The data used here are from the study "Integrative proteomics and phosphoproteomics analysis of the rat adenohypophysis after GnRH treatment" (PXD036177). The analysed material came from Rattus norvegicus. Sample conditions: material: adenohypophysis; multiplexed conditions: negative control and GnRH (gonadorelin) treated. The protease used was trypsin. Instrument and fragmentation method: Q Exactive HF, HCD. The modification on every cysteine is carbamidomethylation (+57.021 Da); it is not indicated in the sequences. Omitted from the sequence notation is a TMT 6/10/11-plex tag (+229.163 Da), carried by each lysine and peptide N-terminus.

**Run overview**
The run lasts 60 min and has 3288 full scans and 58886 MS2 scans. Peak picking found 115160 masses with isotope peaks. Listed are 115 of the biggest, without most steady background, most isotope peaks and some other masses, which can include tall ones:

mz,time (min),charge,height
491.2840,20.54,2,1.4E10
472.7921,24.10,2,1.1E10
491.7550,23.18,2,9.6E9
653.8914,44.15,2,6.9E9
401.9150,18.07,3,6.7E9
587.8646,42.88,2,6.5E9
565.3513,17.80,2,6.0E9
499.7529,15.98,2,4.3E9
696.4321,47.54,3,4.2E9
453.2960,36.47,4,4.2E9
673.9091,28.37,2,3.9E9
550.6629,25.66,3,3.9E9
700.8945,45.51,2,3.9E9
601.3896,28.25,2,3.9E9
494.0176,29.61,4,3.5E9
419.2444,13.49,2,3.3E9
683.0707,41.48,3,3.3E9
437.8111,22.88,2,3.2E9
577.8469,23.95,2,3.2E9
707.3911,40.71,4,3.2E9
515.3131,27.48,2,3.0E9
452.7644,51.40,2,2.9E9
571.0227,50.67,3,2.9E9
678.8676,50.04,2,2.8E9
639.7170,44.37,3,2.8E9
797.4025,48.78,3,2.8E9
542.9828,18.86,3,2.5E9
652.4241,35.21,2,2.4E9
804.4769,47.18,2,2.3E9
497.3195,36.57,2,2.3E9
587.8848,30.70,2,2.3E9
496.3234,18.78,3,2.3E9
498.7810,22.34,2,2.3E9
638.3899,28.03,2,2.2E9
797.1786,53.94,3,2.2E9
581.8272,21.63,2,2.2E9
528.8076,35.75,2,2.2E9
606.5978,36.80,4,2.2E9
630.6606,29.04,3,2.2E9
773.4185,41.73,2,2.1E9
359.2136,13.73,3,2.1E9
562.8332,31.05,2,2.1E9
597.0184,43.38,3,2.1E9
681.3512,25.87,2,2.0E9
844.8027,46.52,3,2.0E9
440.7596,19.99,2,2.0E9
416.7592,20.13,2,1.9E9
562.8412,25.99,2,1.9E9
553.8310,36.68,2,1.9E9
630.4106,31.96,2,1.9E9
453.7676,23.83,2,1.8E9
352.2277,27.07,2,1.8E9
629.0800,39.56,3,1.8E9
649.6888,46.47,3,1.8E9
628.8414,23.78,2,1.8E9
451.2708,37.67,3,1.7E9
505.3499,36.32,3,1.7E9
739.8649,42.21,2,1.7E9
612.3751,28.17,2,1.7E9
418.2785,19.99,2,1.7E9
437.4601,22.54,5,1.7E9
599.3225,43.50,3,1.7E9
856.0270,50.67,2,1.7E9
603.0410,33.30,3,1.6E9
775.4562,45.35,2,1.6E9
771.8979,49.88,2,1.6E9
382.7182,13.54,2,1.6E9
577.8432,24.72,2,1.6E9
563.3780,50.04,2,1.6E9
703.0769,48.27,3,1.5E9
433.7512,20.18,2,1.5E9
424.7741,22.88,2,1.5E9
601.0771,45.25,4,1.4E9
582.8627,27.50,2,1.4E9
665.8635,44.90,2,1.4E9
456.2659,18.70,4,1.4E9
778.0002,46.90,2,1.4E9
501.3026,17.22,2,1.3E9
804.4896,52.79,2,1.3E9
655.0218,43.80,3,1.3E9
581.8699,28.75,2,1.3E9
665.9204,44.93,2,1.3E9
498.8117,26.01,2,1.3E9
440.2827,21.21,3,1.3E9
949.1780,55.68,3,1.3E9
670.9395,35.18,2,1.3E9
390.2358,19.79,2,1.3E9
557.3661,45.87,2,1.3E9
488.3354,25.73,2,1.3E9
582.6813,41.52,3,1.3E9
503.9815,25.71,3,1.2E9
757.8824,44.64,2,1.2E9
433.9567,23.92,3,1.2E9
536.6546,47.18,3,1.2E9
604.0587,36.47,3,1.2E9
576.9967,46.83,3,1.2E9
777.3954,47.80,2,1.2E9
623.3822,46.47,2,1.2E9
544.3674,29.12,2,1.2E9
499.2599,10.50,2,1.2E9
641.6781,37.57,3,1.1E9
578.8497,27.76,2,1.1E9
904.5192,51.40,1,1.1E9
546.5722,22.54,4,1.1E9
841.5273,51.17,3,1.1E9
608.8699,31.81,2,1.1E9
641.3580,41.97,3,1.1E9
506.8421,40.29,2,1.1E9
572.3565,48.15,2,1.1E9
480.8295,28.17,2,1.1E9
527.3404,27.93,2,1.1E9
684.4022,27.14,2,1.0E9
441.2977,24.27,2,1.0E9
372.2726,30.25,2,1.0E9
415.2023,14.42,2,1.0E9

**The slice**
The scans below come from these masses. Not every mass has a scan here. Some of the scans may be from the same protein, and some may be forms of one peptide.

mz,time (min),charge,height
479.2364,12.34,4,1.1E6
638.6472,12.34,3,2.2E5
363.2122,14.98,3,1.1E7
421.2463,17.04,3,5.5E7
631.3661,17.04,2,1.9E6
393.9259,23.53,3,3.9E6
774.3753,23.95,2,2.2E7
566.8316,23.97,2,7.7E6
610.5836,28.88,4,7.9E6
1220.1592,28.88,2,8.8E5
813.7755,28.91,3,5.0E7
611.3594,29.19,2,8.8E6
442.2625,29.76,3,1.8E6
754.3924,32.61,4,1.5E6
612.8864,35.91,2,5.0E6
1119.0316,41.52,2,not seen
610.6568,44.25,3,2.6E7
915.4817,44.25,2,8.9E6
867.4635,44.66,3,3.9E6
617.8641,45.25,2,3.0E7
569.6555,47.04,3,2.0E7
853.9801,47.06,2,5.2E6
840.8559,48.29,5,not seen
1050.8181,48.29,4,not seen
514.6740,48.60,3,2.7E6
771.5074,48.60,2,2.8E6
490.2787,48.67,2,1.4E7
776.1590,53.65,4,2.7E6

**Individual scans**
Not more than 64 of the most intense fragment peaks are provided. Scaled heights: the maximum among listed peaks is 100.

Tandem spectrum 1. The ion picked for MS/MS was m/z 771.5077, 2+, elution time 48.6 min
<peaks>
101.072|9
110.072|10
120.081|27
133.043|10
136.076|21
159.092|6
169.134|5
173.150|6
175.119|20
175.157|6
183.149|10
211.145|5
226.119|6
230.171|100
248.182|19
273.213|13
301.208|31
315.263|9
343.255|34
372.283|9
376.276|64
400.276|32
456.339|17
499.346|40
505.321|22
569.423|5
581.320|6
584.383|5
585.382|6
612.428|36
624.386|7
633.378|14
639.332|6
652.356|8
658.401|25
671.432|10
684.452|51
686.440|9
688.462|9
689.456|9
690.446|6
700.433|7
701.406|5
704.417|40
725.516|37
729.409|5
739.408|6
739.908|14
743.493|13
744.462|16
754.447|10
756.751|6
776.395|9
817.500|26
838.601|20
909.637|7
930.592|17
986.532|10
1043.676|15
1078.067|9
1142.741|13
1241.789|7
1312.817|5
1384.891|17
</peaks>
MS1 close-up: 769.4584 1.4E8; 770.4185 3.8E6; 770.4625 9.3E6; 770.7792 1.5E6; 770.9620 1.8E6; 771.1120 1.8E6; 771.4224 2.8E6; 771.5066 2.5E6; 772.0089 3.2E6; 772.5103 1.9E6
Match: AVVLLIAQEK - 0.99
From: Glutathione synthetase (Gss, P46413)
Assignments: 376.276 [y1+], 505.321 [y2+], 633.378 [y3+], 704.417 [y4+], 817.500 [y5+], 930.592 [y6+], 1043.676 [y7+], 1142.741 [y8+], 301.208 [b1+], 400.276 [b2+], 499.346 [b3+], 612.428 [b4+], 725.516 [b5+], 838.601 [b6+], 909.637 [b7+], 273.213 [a1+], 372.283 [a2+], 101.072 [imm Q], 230.171 [whole tag]

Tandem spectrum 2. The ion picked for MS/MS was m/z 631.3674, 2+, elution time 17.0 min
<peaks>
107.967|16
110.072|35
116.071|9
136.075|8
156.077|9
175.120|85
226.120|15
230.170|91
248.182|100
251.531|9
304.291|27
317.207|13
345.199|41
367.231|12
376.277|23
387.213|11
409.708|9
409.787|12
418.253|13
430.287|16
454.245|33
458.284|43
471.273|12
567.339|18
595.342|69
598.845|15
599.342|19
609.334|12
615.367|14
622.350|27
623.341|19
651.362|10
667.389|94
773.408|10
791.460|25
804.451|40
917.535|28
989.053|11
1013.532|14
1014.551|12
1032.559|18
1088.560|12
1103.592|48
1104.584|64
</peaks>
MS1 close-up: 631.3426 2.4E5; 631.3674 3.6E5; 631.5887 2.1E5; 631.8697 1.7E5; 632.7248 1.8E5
Match: DLHPVPQAR - 0.98
From: Solute carrier family 38 member 10 (Slc38a10, E9PT23)
Assignments: 175.120 [y1+], 471.273 [y4+], 667.389 [y6+], 804.451 [y7+], 917.535 [y8+], 345.199 [b1+], 458.284 [b2+], 595.342 [b3+], 791.460 [b5+], 454.245 [y4-NH3+], 317.207 [a1+], 430.287 [a2+], 226.120 [int PQ], 110.072 [imm H], 230.170 [whole tag]

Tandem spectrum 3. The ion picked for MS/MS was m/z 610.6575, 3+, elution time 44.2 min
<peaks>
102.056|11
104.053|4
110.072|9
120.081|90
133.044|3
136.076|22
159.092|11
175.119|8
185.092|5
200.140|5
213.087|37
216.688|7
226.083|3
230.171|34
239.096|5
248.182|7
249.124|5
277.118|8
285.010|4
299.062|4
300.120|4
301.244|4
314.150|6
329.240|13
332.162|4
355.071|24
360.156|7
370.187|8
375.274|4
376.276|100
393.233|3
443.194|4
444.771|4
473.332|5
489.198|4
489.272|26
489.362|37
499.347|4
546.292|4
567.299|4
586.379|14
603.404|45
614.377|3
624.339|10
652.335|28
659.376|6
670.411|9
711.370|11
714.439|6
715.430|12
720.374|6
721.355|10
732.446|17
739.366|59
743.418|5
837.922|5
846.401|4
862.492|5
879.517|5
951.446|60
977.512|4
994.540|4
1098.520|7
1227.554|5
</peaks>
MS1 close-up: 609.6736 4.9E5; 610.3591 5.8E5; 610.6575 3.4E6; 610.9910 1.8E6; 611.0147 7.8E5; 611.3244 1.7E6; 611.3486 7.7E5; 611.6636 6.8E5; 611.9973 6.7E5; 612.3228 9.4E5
Match: VCYSPDFENLK - 0.99
From: Glutathione S-transferase Mu 4 (Gstm4, Q5BK56)
Assignments: 376.276 [y1+], 489.362 [y2+], 603.404 [y3+], 732.446 [y4+], 879.517 [y5+], 994.540 [y6+], 329.240 [b1+], 489.272 [b2+], 652.335 [b3+], 739.366 [b4+], 951.446 [b6+], 1098.520 [b7+], 1227.554 [b8+], 586.379 [y3-NH3+], 714.439 [y4-H2O+], 862.492 [y5-NH3+], 977.512 [y6-NH3+], 721.355 [b4-H2O+], 301.244 [a1+], 624.339 [a3+], 711.370 [a4+], 185.092 [int SP], 213.087 [int PD], 249.124 [int FE-CO], 277.118 [int FE], 300.120 [int SPD], 360.156 [int PDF], 489.198 [int PDFE], 102.056 [imm E], 120.081 [imm F], 133.044 [imm C(cam)], 136.076 [imm Y], 230.171 [whole tag]

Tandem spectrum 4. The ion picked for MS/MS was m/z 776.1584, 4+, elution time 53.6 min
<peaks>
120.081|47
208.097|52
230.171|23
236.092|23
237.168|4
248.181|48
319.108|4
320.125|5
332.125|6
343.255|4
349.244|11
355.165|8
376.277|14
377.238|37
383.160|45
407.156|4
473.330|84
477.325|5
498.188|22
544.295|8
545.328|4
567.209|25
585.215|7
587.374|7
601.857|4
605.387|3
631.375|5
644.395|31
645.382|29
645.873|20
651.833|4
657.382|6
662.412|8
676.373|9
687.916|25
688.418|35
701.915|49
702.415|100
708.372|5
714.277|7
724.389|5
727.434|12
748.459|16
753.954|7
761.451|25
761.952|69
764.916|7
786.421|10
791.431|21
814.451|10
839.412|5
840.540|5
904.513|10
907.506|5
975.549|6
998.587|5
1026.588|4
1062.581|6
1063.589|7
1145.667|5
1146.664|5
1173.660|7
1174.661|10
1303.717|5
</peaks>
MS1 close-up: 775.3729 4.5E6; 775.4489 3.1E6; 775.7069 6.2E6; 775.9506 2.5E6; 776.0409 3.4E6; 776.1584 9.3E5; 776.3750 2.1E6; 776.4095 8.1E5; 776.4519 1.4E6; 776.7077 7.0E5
Match: AQDIEAGDGTTSVVIIAGSLLDSCTK and a sodium ion in place of a proton (+21.982 Da), position not fixed by the fragments - 0.40
From: T-complex protein 1 subunit delta (Cct4, Q7TPB1), if the peptide is right
Assignments: 376.277 [y1+], 477.325 [y2+], 724.389 [y4+], 651.833 [y10++], 708.372 [y11++], 764.916 [y12++], 814.451 [y13++], 907.506 [y15++], 544.295 [b3+], 657.382 [b4+], 786.421 [b5+], 230.171 [whole tag]

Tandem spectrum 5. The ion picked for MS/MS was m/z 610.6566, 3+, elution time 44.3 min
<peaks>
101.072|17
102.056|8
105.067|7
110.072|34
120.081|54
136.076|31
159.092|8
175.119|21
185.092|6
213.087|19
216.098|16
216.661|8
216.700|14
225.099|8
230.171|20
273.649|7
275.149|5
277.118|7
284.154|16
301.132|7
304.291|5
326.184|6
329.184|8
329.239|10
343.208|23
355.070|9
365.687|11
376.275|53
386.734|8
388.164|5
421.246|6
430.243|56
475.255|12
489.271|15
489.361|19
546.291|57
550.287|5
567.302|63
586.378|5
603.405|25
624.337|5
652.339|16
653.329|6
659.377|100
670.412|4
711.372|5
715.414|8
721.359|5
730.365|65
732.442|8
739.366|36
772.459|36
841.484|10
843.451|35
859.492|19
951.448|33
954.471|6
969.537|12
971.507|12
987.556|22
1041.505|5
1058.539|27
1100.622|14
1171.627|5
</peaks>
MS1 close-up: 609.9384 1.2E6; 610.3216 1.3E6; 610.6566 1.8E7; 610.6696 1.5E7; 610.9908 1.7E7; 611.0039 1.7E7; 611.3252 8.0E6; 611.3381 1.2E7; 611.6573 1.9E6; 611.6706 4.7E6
Same precursor as scan 3 and at about the same time. The peaks in common include scan 3's b2+, b3+, b4+, b6+, y1+, y2+, y3+ and y4+.
Match: VCYSPDFENLK - 0.99
From: Glutathione S-transferase Mu 4 (Gstm4, Q5BK56)
Assignments: 376.275 [y1+], 489.361 [y2+], 603.405 [y3+], 732.442 [y4+], 329.239 [b1+], 489.271 [b2+], 652.339 [b3+], 739.366 [b4+], 951.448 [b6+], 586.378 [y3-NH3+], 715.414 [y4-NH3+], 721.359 [b4-H2O+], 624.337 [a3+], 711.372 [a4+], 102.056 [imm E], 120.081 [imm F], 136.076 [imm Y], 230.171 [whole tag]
Probably co-isolated: NMALLSQLYHSPAR, 3+, precursor 610.67. Ions: 175.119 [y1+], 343.208 [y3+], 430.243 [y4+], 475.255 [b2+], 546.291 [b3+], 567.302 [y5+], 659.377 [b4+], 730.365 [y6+], 772.459 [b5+], 843.451 [y7+], 859.492 [b6+], 971.507 [y8+], 987.556 [b7+], 1058.539 [y9+], 1171.627 [y10+]

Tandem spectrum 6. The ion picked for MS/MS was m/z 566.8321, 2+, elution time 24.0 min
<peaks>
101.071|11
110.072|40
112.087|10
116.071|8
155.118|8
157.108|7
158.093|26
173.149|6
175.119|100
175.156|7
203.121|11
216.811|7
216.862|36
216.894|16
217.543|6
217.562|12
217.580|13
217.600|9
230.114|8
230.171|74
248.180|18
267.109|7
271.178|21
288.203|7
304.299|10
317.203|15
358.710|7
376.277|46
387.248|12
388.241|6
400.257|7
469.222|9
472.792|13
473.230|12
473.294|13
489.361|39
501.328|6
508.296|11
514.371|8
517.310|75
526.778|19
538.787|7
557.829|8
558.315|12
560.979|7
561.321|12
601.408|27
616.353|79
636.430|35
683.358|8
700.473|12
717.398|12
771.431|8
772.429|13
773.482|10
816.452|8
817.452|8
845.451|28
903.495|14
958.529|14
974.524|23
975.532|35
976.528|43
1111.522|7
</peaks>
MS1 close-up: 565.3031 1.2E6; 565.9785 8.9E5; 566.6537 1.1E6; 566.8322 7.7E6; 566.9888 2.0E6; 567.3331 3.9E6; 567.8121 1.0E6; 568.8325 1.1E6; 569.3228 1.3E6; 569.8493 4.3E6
Match: SALDTQLR - 0.99
From: Solute carrier family 38 member 10 (Slc38a10, E9PT23)
Assignments: 175.119 [y1+], 288.203 [y2+], 517.310 [y4+], 816.452 [y7+], 317.203 [b1+], 388.241 [b2+], 501.328 [b3+], 616.353 [b4+], 717.398 [b5+], 845.451 [b6+], 958.529 [b7+], 157.108 [y1-H2O+], 158.093 [y1-NH3+], 271.178 [y2-NH3+], 557.829 [parent-H2O++], 558.315 [parent-NH3++], 101.071 [imm Q], 112.087 [imm R-NH3], 230.171 [whole tag], 817.452 [y7+ isotope]

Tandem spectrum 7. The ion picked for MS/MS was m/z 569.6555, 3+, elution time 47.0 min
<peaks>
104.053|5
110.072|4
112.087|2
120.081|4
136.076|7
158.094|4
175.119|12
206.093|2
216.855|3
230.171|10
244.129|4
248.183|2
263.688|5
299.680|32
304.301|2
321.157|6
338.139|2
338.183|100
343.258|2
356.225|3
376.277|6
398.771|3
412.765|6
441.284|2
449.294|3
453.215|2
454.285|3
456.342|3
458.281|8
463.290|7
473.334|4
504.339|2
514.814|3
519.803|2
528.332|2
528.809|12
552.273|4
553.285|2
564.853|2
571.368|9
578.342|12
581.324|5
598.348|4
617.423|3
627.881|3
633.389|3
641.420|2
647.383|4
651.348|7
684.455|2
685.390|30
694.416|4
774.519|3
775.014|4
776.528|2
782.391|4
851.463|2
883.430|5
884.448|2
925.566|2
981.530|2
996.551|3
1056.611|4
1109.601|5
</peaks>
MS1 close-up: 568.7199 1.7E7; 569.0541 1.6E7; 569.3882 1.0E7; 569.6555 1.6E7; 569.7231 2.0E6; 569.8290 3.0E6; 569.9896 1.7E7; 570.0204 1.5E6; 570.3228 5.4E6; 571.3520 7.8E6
Match: RPDLLTMVVDYR - 0.99
From: Astrocytic phosphoprotein PEA-15 (Pea15, Q5U318)
Assignments: 175.119 [y1+], 338.183 [y2+], 453.215 [y3+], 552.273 [y4+], 651.348 [y5+], 782.391 [y6+], 883.430 [y7+], 1109.601 [y9+], 598.348 [b3+], 299.680 [b3++], 356.225 [b4++], 412.765 [b5++], 925.566 [b6+], 463.290 [b6++], 1056.611 [b7+], 528.809 [b7++], 578.342 [b8++], 627.881 [b9++], 685.390 [b10++], 158.094 [y1-NH3+], 321.157 [y2-NH3+], 581.324 [b3-NH3+], 694.416 [b4-NH3+], 454.285 [b6-H2O++], 519.803 [b7-H2O++], 104.053 [imm M], 112.087 [imm R-NH3], 136.076 [imm Y], 230.171 [whole tag]

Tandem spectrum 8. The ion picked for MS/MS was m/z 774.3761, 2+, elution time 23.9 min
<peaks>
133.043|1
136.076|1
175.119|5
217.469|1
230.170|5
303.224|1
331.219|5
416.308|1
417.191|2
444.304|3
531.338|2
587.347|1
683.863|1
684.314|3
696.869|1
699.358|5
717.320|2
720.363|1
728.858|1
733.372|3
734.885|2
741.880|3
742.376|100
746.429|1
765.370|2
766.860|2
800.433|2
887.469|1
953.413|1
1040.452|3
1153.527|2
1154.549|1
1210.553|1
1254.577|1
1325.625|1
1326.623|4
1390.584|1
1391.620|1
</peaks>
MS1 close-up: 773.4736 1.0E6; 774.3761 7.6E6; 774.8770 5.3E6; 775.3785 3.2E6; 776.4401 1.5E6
Match: TLSGM(ox)ESYCVR - 0.90
From: T-complex protein 1 subunit delta (Cct4, Q7TPB1)
Assignments: 175.119 [y1+], 684.314 [y5+], 331.219 [b1+], 444.304 [b2+], 531.338 [b3+], 417.191 [y3-NH3+], 953.413 [y8-CH4SO+], 1040.452 [y9-CH4SO+], 1153.527 [y10-CH4SO+], 800.433 [b6-CH4SO+], 887.469 [b7-CH4SO+], 303.224 [a1+], 416.308 [a2+], 742.376 [parent-CH4SO++], 765.370 [parent-H2O++], 133.043 [imm C(cam)], 136.076 [imm Y], 230.170 [whole tag]

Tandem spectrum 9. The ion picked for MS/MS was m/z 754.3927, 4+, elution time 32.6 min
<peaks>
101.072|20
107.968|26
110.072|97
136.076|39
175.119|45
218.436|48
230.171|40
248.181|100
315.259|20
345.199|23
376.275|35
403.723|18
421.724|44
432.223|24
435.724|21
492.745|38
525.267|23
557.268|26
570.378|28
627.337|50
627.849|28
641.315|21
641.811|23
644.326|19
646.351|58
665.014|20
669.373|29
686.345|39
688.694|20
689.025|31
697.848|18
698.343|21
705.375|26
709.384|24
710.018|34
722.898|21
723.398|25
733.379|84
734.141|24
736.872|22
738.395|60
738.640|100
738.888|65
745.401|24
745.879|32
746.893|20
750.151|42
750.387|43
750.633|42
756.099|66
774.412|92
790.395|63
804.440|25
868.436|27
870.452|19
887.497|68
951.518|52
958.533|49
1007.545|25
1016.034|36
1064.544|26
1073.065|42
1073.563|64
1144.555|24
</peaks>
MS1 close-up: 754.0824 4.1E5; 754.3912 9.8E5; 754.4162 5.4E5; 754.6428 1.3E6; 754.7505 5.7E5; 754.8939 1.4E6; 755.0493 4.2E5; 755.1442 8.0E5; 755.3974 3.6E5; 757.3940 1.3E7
Match: SRIMQDHNEGSSLQNQALQTLQER with an M+2 precursor - 0.60
From: Golgin subfamily A member 5 (Golga5, Q3ZU82), if the peptide is right
Assignments: 175.119 [y1+], 432.223 [y3+], 646.351 [y5+], 774.412 [y6+], 887.497 [y7+], 958.533 [y8+], 101.072 [imm Q], 110.072 [imm H], 230.171 [whole tag]

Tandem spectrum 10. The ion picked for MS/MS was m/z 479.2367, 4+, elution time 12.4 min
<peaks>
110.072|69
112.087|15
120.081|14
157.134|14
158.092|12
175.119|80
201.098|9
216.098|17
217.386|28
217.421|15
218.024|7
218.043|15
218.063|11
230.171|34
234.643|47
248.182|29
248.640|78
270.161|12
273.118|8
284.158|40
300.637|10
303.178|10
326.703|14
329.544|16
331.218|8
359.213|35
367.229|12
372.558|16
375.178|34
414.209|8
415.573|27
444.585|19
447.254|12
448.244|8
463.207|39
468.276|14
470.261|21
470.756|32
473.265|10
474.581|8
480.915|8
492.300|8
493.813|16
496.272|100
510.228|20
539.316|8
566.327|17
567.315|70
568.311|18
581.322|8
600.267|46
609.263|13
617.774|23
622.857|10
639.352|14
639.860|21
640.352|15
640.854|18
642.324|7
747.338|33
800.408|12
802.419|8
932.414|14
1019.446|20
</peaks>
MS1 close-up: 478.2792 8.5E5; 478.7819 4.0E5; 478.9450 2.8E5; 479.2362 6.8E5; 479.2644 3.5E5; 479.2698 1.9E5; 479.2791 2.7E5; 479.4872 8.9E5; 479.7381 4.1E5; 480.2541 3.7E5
Match: EHAITNSGQFHCQR - 0.99
From: NCK associated protein 1 like (Nckap1l, A0ABK0L3V1)
Assignments: 175.119 [y1+], 303.178 [y2+], 463.207 [y3+], 600.267 [y4+], 300.637 [y4++], 747.338 [y5+], 932.414 [y7+], 1019.446 [y8+], 510.228 [y8++], 617.774 [y10++], 359.213 [b1+], 496.272 [b2+], 248.640 [b2++], 567.315 [b3+], 284.158 [b3++], 448.244 [b6++], 158.092 [y1-NH3+], 609.263 [y10-NH3++], 331.218 [a1+], 468.276 [a2+], 539.316 [a3+], 216.098 [int TN], 273.118 [int SGQ], 110.072 [imm H], 112.087 [imm R-NH3], 120.081 [imm F], 230.171 [whole tag]

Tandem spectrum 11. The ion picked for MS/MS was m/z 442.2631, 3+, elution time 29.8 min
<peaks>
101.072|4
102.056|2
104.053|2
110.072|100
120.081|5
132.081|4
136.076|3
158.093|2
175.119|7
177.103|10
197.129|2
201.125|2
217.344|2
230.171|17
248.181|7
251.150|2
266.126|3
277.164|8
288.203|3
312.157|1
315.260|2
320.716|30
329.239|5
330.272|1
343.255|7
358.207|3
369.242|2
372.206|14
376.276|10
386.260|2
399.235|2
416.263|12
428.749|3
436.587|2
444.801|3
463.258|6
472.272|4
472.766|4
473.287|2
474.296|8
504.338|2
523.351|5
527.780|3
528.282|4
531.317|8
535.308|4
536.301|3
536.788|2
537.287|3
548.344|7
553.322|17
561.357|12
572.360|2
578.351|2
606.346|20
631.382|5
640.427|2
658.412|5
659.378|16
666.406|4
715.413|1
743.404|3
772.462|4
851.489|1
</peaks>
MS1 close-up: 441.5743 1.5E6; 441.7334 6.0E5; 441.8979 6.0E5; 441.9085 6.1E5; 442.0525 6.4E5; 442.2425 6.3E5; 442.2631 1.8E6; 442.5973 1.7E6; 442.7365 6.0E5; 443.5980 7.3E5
Match: LMGQIHQLR - 0.99
From: Golgin subfamily A member 5 (Golga5, Q3ZU82)
Assignments: 175.119 [y1+], 288.203 [y2+], 416.263 [y3+], 553.322 [y4+], 277.164 [y4++], 666.406 [y5+], 851.489 [y7+], 343.255 [b1+], 474.296 [b2+], 531.317 [b3+], 659.378 [b4+], 772.462 [b5+], 158.093 [y1-NH3+], 399.235 [y3-NH3+], 535.308 [y4-H2O+], 536.301 [y4-NH3+], 315.260 [a1+], 631.382 [a4+], 436.587 [parent-NH3+++], 251.150 [int IH], 266.126 [int HQ], 101.072 [imm Q], 104.053 [imm M], 110.072 [imm H], 230.171 [whole tag]

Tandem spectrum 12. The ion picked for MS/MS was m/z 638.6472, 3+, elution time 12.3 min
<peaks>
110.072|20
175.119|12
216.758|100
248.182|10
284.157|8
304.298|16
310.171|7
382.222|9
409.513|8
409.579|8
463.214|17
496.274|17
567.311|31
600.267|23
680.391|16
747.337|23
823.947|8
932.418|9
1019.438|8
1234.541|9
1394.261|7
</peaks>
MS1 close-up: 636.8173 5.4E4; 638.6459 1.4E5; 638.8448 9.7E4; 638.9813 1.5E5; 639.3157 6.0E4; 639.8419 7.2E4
The same neutral mass as scan 10, at another charge and at about the same time. The peaks in common include that scan's b3+, b3++, y1+, y3+, y4+, y5+, y7+ and y8+.
Match: EHAITNSGQFHCQR - 0.99
From: NCK associated protein 1 like (Nckap1l, A0ABK0L3V1)
Assignments: 175.119 [y1+], 463.214 [y3+], 600.267 [y4+], 747.337 [y5+], 932.418 [y7+], 1019.438 [y8+], 1234.541 [y10+], 496.274 [b2+], 567.311 [b3+], 284.157 [b3++], 680.391 [b4+], 382.222 [b5-H2O++], 110.072 [imm H]

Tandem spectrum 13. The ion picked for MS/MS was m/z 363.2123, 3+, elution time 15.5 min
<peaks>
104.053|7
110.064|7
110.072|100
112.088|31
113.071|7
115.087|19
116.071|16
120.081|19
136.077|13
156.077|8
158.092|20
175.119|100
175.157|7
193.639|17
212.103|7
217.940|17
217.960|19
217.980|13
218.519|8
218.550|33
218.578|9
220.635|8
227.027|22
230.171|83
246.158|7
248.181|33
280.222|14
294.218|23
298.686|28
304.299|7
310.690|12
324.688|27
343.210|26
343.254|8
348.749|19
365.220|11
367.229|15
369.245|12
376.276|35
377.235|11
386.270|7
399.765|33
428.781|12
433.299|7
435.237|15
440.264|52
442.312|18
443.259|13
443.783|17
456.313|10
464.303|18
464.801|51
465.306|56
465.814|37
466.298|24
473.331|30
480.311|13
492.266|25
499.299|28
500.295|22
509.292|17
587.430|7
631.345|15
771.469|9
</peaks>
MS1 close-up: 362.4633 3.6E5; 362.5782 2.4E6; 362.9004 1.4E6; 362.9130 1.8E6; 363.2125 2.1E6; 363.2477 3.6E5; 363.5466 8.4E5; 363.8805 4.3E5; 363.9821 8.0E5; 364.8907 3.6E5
Match: FDRPPAR - 0.99
From: Serine/arginine-rich splicing factor 7 (Srsf7, A6H9R6)
Assignments: 175.119 [y1+], 246.158 [y2+], 343.210 [y3+], 440.264 [y4+], 220.635 [y4++], 298.686 [y5++], 377.235 [b1+], 492.266 [b2+], 324.688 [b3++], 158.092 [y1-NH3+], 631.345 [b3-NH3+], 112.088 [imm R-NH3], 120.081 [imm F], 230.171 [whole tag]

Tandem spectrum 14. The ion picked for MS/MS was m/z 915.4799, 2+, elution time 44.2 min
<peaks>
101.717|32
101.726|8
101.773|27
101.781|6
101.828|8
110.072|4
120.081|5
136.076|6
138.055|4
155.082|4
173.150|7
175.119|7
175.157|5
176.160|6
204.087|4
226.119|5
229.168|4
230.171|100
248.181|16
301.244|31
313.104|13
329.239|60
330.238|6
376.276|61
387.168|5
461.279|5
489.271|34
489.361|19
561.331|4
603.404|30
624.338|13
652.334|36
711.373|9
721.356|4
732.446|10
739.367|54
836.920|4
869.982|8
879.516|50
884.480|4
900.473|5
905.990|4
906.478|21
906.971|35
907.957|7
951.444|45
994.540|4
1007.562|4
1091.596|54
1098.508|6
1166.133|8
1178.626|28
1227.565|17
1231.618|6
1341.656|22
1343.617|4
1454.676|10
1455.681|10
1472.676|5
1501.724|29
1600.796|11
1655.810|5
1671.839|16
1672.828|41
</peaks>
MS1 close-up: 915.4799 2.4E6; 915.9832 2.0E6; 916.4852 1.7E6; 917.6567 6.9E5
The same neutral mass as scan 5, at another charge and at about the same time. Shared peaks include scan 5's b2+, b3+, b4+, b6+, y1+, y2+, y3+ and y4+.
Match: VCYSPDFENLK - 0.99
From: Glutathione S-transferase Mu 4 (Gstm4, Q5BK56)
Assignments: 376.276 [y1+], 489.361 [y2+], 603.404 [y3+], 732.446 [y4+], 879.516 [y5+], 994.540 [y6+], 1091.596 [y7+], 1178.626 [y8+], 1501.724 [y10+], 329.239 [b1+], 489.271 [b2+], 652.334 [b3+], 739.367 [b4+], 951.444 [b6+], 1098.508 [b7+], 1227.565 [b8+], 1454.676 [b10+], 721.356 [b4-H2O+], 301.244 [a1+], 461.279 [a2+], 624.338 [a3+], 711.373 [a4+], 906.478 [parent-H2O++], 906.971 [parent-NH3++], 120.081 [imm F], 136.076 [imm Y], 230.171 [whole tag], 1455.681 [b10+ isotope]

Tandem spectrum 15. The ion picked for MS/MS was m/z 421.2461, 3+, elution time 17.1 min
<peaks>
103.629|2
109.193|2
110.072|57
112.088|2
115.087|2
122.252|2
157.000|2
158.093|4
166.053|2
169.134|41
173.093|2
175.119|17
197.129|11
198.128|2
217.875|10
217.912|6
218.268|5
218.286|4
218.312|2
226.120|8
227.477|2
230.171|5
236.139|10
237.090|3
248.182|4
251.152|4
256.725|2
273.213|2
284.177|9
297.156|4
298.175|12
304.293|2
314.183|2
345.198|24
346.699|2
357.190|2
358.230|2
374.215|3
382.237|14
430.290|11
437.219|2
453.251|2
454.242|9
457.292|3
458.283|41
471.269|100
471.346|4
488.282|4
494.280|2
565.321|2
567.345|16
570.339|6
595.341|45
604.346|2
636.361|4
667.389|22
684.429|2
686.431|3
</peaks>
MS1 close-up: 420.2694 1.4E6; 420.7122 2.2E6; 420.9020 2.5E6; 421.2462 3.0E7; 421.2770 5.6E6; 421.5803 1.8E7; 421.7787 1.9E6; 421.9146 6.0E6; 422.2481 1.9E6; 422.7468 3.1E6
Same neutral mass as scan 2, at another charge and at about the same time. The peaks in common include that scan's b1+, b2+, b3+, y1+, y4+ and y6+.
Match: DLHPVPQAR - 0.99
From: Solute carrier family 38 member 10 (Slc38a10, E9PT23)
Assignments: 175.119 [y1+], 374.215 [y3+], 471.269 [y4+], 236.139 [y4++], 570.339 [y5+], 667.389 [y6+], 345.198 [b1+], 458.283 [b2+], 595.341 [b3+], 298.175 [b3++], 346.699 [b4++], 158.093 [y1-NH3+], 357.190 [y3-NH3+], 454.242 [y4-NH3+], 430.290 [a2+], 567.345 [a3+], 169.134 [int PV-CO], 197.129 [int PV], 226.120 [int PQ], 251.152 [int LH], 297.156 [int PQA], 110.072 [imm H], 112.088 [imm R-NH3], 230.171 [whole tag]

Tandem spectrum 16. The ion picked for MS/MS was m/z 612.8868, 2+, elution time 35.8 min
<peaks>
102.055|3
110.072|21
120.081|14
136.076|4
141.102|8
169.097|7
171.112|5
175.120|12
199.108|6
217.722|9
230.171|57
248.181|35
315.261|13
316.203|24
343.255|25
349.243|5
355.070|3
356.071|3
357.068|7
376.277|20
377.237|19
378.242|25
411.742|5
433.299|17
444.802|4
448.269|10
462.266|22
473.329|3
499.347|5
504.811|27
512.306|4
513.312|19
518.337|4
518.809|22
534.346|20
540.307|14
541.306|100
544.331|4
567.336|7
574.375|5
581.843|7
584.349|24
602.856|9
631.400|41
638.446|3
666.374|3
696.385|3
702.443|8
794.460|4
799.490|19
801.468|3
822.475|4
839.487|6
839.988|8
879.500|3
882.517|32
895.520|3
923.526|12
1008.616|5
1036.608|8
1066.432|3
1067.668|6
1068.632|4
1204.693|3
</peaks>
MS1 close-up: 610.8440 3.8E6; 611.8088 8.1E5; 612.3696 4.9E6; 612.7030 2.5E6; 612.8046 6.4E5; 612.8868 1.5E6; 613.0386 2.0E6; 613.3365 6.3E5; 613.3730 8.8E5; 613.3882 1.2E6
Match: LPVVVQNAR - 0.90
From: Fucose kinase (Fcsk, A0ABK0LNN2)
Assignments: 175.120 [y1+], 882.517 [y8+], 343.255 [b1+], 638.446 [b4+], 315.261 [a1+], 230.171 [whole tag]

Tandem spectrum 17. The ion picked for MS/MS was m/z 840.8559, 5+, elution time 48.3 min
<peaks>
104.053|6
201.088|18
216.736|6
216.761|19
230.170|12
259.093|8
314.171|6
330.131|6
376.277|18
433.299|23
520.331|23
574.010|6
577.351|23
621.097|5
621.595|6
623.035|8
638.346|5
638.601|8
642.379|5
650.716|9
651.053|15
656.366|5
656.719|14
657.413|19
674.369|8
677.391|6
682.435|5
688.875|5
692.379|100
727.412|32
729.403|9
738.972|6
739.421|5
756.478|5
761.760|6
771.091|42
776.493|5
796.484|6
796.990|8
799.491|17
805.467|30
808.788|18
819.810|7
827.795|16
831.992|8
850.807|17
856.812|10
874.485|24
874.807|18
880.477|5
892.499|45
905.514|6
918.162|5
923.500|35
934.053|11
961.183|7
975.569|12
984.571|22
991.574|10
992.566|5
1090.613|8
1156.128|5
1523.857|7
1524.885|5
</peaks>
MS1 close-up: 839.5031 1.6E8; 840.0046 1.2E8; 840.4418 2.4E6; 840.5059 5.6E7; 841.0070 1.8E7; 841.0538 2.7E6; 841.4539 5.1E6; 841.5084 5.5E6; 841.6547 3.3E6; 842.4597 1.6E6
Match: TIGTKPVAHIDQFTPDMLGSAELAEEVSLNGSGK - 0.99
From: T-complex protein 1 subunit delta (Cct4, Q7TPB1)
Assignments: 376.277 [y1+], 433.299 [y2+], 520.331 [y3+], 577.351 [y4+], 682.435 [b9++], 738.972 [b10++], 796.484 [b11++], 574.010 [b12+++], 934.053 [b13++], 623.035 [b13+++], 984.571 [b14++], 656.719 [b14+++], 1090.613 [b16++], 727.412 [b16+++], 1156.128 [b17++], 771.091 [b17+++], 808.788 [b18+++], 827.795 [b19+++], 856.812 [b20+++], 880.477 [b21+++], 923.500 [b22+++], 961.183 [b23+++], 674.369 [y5-NH3+], 874.485 [y7-NH3+], 975.569 [b14-H2O++], 201.088 [int AE], 259.093 [int EE], 314.171 [int AEL], 330.131 [int AEE], 104.053 [imm M], 230.170 [whole tag], 796.990 [b11++ isotope]

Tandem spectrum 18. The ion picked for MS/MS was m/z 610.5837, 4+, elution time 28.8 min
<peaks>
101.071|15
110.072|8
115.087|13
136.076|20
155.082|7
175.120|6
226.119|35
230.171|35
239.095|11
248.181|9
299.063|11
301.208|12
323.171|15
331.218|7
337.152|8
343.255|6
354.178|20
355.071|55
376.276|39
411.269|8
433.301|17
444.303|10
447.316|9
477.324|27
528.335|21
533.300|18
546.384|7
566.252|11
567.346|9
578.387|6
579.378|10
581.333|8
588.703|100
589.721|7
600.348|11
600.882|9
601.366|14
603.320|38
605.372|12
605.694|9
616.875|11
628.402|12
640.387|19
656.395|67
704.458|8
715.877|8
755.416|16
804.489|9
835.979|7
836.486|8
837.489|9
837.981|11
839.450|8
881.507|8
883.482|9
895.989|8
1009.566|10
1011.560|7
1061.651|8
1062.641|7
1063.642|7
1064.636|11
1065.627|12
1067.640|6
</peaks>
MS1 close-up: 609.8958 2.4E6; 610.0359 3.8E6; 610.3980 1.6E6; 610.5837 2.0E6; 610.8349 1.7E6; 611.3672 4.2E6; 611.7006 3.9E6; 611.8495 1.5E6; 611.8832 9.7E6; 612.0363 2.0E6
Match: IGQQPQQPGAPPQQDYTK - 0.99
From: Far upstream element-binding protein 2 (Khsrp, Q99PF5)
Assignments: 376.276 [y1+], 477.324 [y2+], 640.387 [y3+], 755.416 [y4+], 883.482 [y5+], 603.320 [y8++], 715.877 [y11++], 343.255 [b1+], 528.335 [b3+], 656.395 [b4+], 881.507 [b6+], 1009.566 [b7+], 628.402 [a4+], 226.119 [int PGA], 323.171 [int PPQ], 354.178 [int QQP], 101.071 [imm Q], 136.076 [imm Y], 230.171 [whole tag]

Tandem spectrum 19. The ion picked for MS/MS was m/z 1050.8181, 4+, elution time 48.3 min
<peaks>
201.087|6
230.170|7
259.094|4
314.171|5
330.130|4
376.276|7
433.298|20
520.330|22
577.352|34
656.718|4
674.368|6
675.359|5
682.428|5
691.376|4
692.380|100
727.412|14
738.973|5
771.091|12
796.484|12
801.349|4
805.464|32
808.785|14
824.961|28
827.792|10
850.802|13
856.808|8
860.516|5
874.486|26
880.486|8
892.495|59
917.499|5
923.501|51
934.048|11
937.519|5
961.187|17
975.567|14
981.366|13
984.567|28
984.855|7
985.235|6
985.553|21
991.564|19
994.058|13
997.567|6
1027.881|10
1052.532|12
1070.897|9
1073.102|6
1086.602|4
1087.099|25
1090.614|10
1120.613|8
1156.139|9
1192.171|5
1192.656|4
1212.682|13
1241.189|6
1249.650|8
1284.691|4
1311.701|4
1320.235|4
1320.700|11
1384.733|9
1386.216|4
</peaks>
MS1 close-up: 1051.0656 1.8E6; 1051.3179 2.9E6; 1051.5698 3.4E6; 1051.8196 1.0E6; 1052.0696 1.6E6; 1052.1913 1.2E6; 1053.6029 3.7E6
The same neutral mass as scan 17, at another charge and at about the same time. The peaks in common include that scan's b20+++, b21+++, b22+++, b23+++, y1+, y2+, y3+ and y4+.
Match: TIGTKPVAHIDQFTPDMLGSAELAEEVSLNGSGK - 0.99
From: T-complex protein 1 subunit delta (Cct4, Q7TPB1)
Assignments: 376.276 [y1+], 433.298 [y2+], 520.330 [y3+], 577.352 [y4+], 682.428 [b9++], 738.973 [b10++], 796.484 [b11++], 860.516 [b12++], 934.048 [b13++], 984.567 [b14++], 656.718 [b14+++], 1090.614 [b16++], 727.412 [b16+++], 1156.139 [b17++], 771.091 [b17+++], 1212.682 [b18++], 808.785 [b18+++], 1241.189 [b19++], 827.792 [b19+++], 1284.691 [b20++], 856.808 [b20+++], 1320.235 [b21++], 880.486 [b21+++], 1384.733 [b22++], 923.501 [b22+++], 961.187 [b23+++], 984.855 [b24+++], 1027.881 [b25+++], 1070.897 [b26+++], 674.368 [y5-NH3+], 874.486 [y7-NH3+], 975.567 [b14-H2O++], 1311.701 [b21-NH3++], 201.087 [int AE], 259.094 [int EE], 314.171 [int AEL], 330.130 [int AEE], 230.170 [whole tag]

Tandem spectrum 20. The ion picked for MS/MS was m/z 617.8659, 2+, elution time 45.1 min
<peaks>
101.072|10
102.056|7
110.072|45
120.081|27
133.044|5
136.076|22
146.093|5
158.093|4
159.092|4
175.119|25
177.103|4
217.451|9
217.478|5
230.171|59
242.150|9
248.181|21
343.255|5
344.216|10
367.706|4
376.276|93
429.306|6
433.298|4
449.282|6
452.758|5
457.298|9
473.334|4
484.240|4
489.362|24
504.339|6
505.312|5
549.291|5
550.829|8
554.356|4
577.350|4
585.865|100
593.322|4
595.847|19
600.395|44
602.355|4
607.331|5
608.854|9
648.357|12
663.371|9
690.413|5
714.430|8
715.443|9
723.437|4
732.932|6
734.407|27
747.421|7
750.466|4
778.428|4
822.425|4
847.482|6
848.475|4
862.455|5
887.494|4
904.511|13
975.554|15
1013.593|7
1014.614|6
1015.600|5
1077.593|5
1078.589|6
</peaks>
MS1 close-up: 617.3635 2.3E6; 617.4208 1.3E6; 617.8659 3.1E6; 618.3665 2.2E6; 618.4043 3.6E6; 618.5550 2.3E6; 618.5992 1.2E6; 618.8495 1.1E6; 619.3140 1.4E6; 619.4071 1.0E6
Match: unknown

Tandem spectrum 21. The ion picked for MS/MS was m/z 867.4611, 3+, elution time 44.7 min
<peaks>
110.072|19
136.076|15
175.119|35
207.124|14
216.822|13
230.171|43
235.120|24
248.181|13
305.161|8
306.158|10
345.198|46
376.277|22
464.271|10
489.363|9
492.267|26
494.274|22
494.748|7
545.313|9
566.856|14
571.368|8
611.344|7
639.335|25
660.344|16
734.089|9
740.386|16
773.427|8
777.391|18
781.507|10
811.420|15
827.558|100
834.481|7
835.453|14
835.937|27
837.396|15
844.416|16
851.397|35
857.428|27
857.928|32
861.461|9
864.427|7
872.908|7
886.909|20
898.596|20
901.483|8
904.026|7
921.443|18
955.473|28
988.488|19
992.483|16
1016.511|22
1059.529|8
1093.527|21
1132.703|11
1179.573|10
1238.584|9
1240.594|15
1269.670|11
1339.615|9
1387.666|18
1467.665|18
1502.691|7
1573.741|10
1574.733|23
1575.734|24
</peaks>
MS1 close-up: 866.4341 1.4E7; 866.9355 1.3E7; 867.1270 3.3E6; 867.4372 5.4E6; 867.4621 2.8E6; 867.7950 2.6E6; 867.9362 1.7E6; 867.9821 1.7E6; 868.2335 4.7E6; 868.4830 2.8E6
Match: SLDDLQDYCQPHAPGALLK with an M+1 precursor - 0.99
From: Fucose kinase (Fcsk, A0ABK0LNN2)
Assignments: 376.277 [y1+], 489.363 [y2+], 827.558 [y6+], 898.596 [y7+], 1132.703 [y9+], 566.856 [y9++], 545.313 [b3+], 660.344 [b4+], 773.427 [b5+], 901.483 [b6+], 1016.511 [b7+], 1179.573 [b8+], 1339.615 [b9+], 1467.665 [b10+], 851.397 [b12++], 886.909 [b13++], 861.461 [parent-NH3+++], 306.158 [int PHA], 110.072 [imm H], 136.076 [imm Y], 230.171 [whole tag]

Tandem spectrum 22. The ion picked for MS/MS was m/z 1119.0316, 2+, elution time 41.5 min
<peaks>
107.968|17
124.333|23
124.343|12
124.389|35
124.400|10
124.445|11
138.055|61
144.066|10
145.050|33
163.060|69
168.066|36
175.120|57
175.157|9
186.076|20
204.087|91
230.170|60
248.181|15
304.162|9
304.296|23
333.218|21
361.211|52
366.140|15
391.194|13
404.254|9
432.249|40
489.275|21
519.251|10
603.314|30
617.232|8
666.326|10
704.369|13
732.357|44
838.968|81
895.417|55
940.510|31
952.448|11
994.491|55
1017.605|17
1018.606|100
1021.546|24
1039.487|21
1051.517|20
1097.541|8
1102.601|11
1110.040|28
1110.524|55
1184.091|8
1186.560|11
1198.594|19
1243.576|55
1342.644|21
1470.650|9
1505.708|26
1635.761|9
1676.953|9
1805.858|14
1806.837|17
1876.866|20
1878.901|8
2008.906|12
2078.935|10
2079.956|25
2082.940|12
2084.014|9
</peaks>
Match: MAGNEYVGFSNATFQSER - 0.99
From: Glutaminase kidney isoform, mitochondrial (Gls, P13264)
Assignments: 175.120 [y1+], 304.162 [y2+], 391.194 [y3+], 519.251 [y4+], 666.326 [y5+], 952.448 [y8+], 1039.487 [y9+], 1186.560 [y10+], 1243.576 [y11+], 1342.644 [y12+], 1505.708 [y13+], 1876.866 [y17+], 361.211 [b1+], 432.249 [b2+], 489.275 [b3+], 603.314 [b4+], 732.357 [b5+], 895.417 [b6+], 994.491 [b7+], 1051.517 [b8+], 1198.594 [b9+], 333.218 [a1+], 404.254 [a2+], 1110.040 [parent-H2O++], 1110.524 [parent-NH3++], 230.170 [whole tag]

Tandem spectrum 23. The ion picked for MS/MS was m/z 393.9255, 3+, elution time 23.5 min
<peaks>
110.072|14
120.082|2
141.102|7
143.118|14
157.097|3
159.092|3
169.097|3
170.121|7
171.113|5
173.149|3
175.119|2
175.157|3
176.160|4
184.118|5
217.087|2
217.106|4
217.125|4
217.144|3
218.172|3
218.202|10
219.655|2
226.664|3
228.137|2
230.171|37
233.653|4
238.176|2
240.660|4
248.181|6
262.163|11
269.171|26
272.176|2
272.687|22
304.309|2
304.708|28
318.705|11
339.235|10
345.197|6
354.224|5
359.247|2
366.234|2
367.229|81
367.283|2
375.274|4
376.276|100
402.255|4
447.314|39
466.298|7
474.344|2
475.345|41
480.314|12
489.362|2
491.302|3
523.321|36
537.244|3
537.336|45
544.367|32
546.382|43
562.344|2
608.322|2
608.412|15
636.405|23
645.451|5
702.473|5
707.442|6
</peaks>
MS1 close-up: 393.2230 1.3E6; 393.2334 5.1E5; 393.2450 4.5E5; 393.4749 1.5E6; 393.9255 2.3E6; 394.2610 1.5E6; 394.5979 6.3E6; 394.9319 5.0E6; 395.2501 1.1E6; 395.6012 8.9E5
Match: HVGLPAK - 0.95
From: Glutaminase kidney isoform, mitochondrial (Gls, P13264) (or a close relative)
Assignments: 376.276 [y1+], 447.314 [y2+], 544.367 [y3+], 272.687 [y3++], 367.229 [b1+], 184.118 [b1++], 466.298 [b2+], 233.653 [b2++], 523.321 [b3+], 262.163 [b3++], 636.405 [b4+], 318.705 [b4++], 359.247 [y1-NH3+], 339.235 [a1+], 608.412 [a4+], 141.102 [int PA-CO], 143.118 [int GL-CO], 157.097 [int VG], 169.097 [int PA], 171.113 [int GL], 110.072 [imm H], 230.171 [whole tag]

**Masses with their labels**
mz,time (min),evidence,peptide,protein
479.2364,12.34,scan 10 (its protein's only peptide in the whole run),EHAITNSGQFHCQR,Nckap1l (rests on one peptide)
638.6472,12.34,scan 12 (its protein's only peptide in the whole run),EHAITNSGQFHCQR,Nckap1l (rests on one peptide)
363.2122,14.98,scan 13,FDRPPAR,Srsf7
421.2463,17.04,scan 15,DLHPVPQAR,Slc38a10
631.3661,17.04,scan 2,DLHPVPQAR,Slc38a10
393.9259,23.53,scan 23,HVGLPAK,Gls (or a close relative)
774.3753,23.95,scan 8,TLSGM(ox)ESYCVR,Cct4
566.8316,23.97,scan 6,SALDTQLR,Slc38a10
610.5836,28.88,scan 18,IGQQPQQPGAPPQQDYTK,Khsrp
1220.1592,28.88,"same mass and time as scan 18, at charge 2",IGQQPQQPGAPPQQDYTK,Khsrp
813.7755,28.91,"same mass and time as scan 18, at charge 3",IGQQPQQPGAPPQQDYTK,Khsrp
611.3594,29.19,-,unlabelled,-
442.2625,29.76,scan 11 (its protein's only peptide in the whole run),LMGQIHQLR,Golga5 (rests on one peptide)
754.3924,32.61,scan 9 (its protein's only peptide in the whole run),SRIMQDHNEGSSLQNQALQTLQER with an M+2 precursor (uncertain),"Golga5, if the peptide is right (rests on one peptide)"
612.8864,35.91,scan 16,LPVVVQNAR,Fcsk
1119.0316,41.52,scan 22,MAGNEYVGFSNATFQSER,Gls
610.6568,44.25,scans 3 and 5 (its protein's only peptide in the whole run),VCYSPDFENLK,Gstm4 (rests on one peptide)
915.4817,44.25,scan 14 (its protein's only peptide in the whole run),VCYSPDFENLK,Gstm4 (rests on one peptide)
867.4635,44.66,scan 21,SLDDLQDYCQPHAPGALLK with an M+1 precursor,Fcsk
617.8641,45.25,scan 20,unlabelled,-
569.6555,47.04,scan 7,RPDLLTMVVDYR,Pea15
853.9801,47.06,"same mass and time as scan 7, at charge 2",RPDLLTMVVDYR,Pea15
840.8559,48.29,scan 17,TIGTKPVAHIDQFTPDMLGSAELAEEVSLNGSGK,Cct4
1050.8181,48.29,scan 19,TIGTKPVAHIDQFTPDMLGSAELAEEVSLNGSGK,Cct4
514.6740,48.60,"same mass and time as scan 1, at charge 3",AVVLLIAQEK,Gss
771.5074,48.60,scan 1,AVVLLIAQEK,Gss
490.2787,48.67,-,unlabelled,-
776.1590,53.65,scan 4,"AQDIEAGDGTTSVVIIAGSLLDSCTK plus a sodium ion in place of a proton (+21.982 Da), site not determined (only a guess)","Cct4, if the peptide is right"

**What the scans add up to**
- Scans 2, 6 and 15: 2 peptides of Solute carrier family 38 member 10 (Slc38a10, E9PT23). These scans cover residues 597-605 and 1067-1074 of its 1099 residues.
- Scans 8, 17 and 19: 2 peptides of T-complex protein 1 subunit delta (Cct4, Q7TPB1). These scans cover residues 339-372 and 442-452 of its 539 residues. Scan 4 may belong here too.
- Scans 16 and 21: 2 peptides of Fucose kinase (Fcsk, A0ABK0LNN2). These scans cover residues 828-846 and 1002-1010 of its 1139 residues.
- Scans 22 and 23: 2 peptides of Glutaminase kidney isoform, mitochondrial (Gls, P13264). These scans cover residues 370-387 and 480-486 of its 674 residues. 1 of the peptides could also come from a close relative.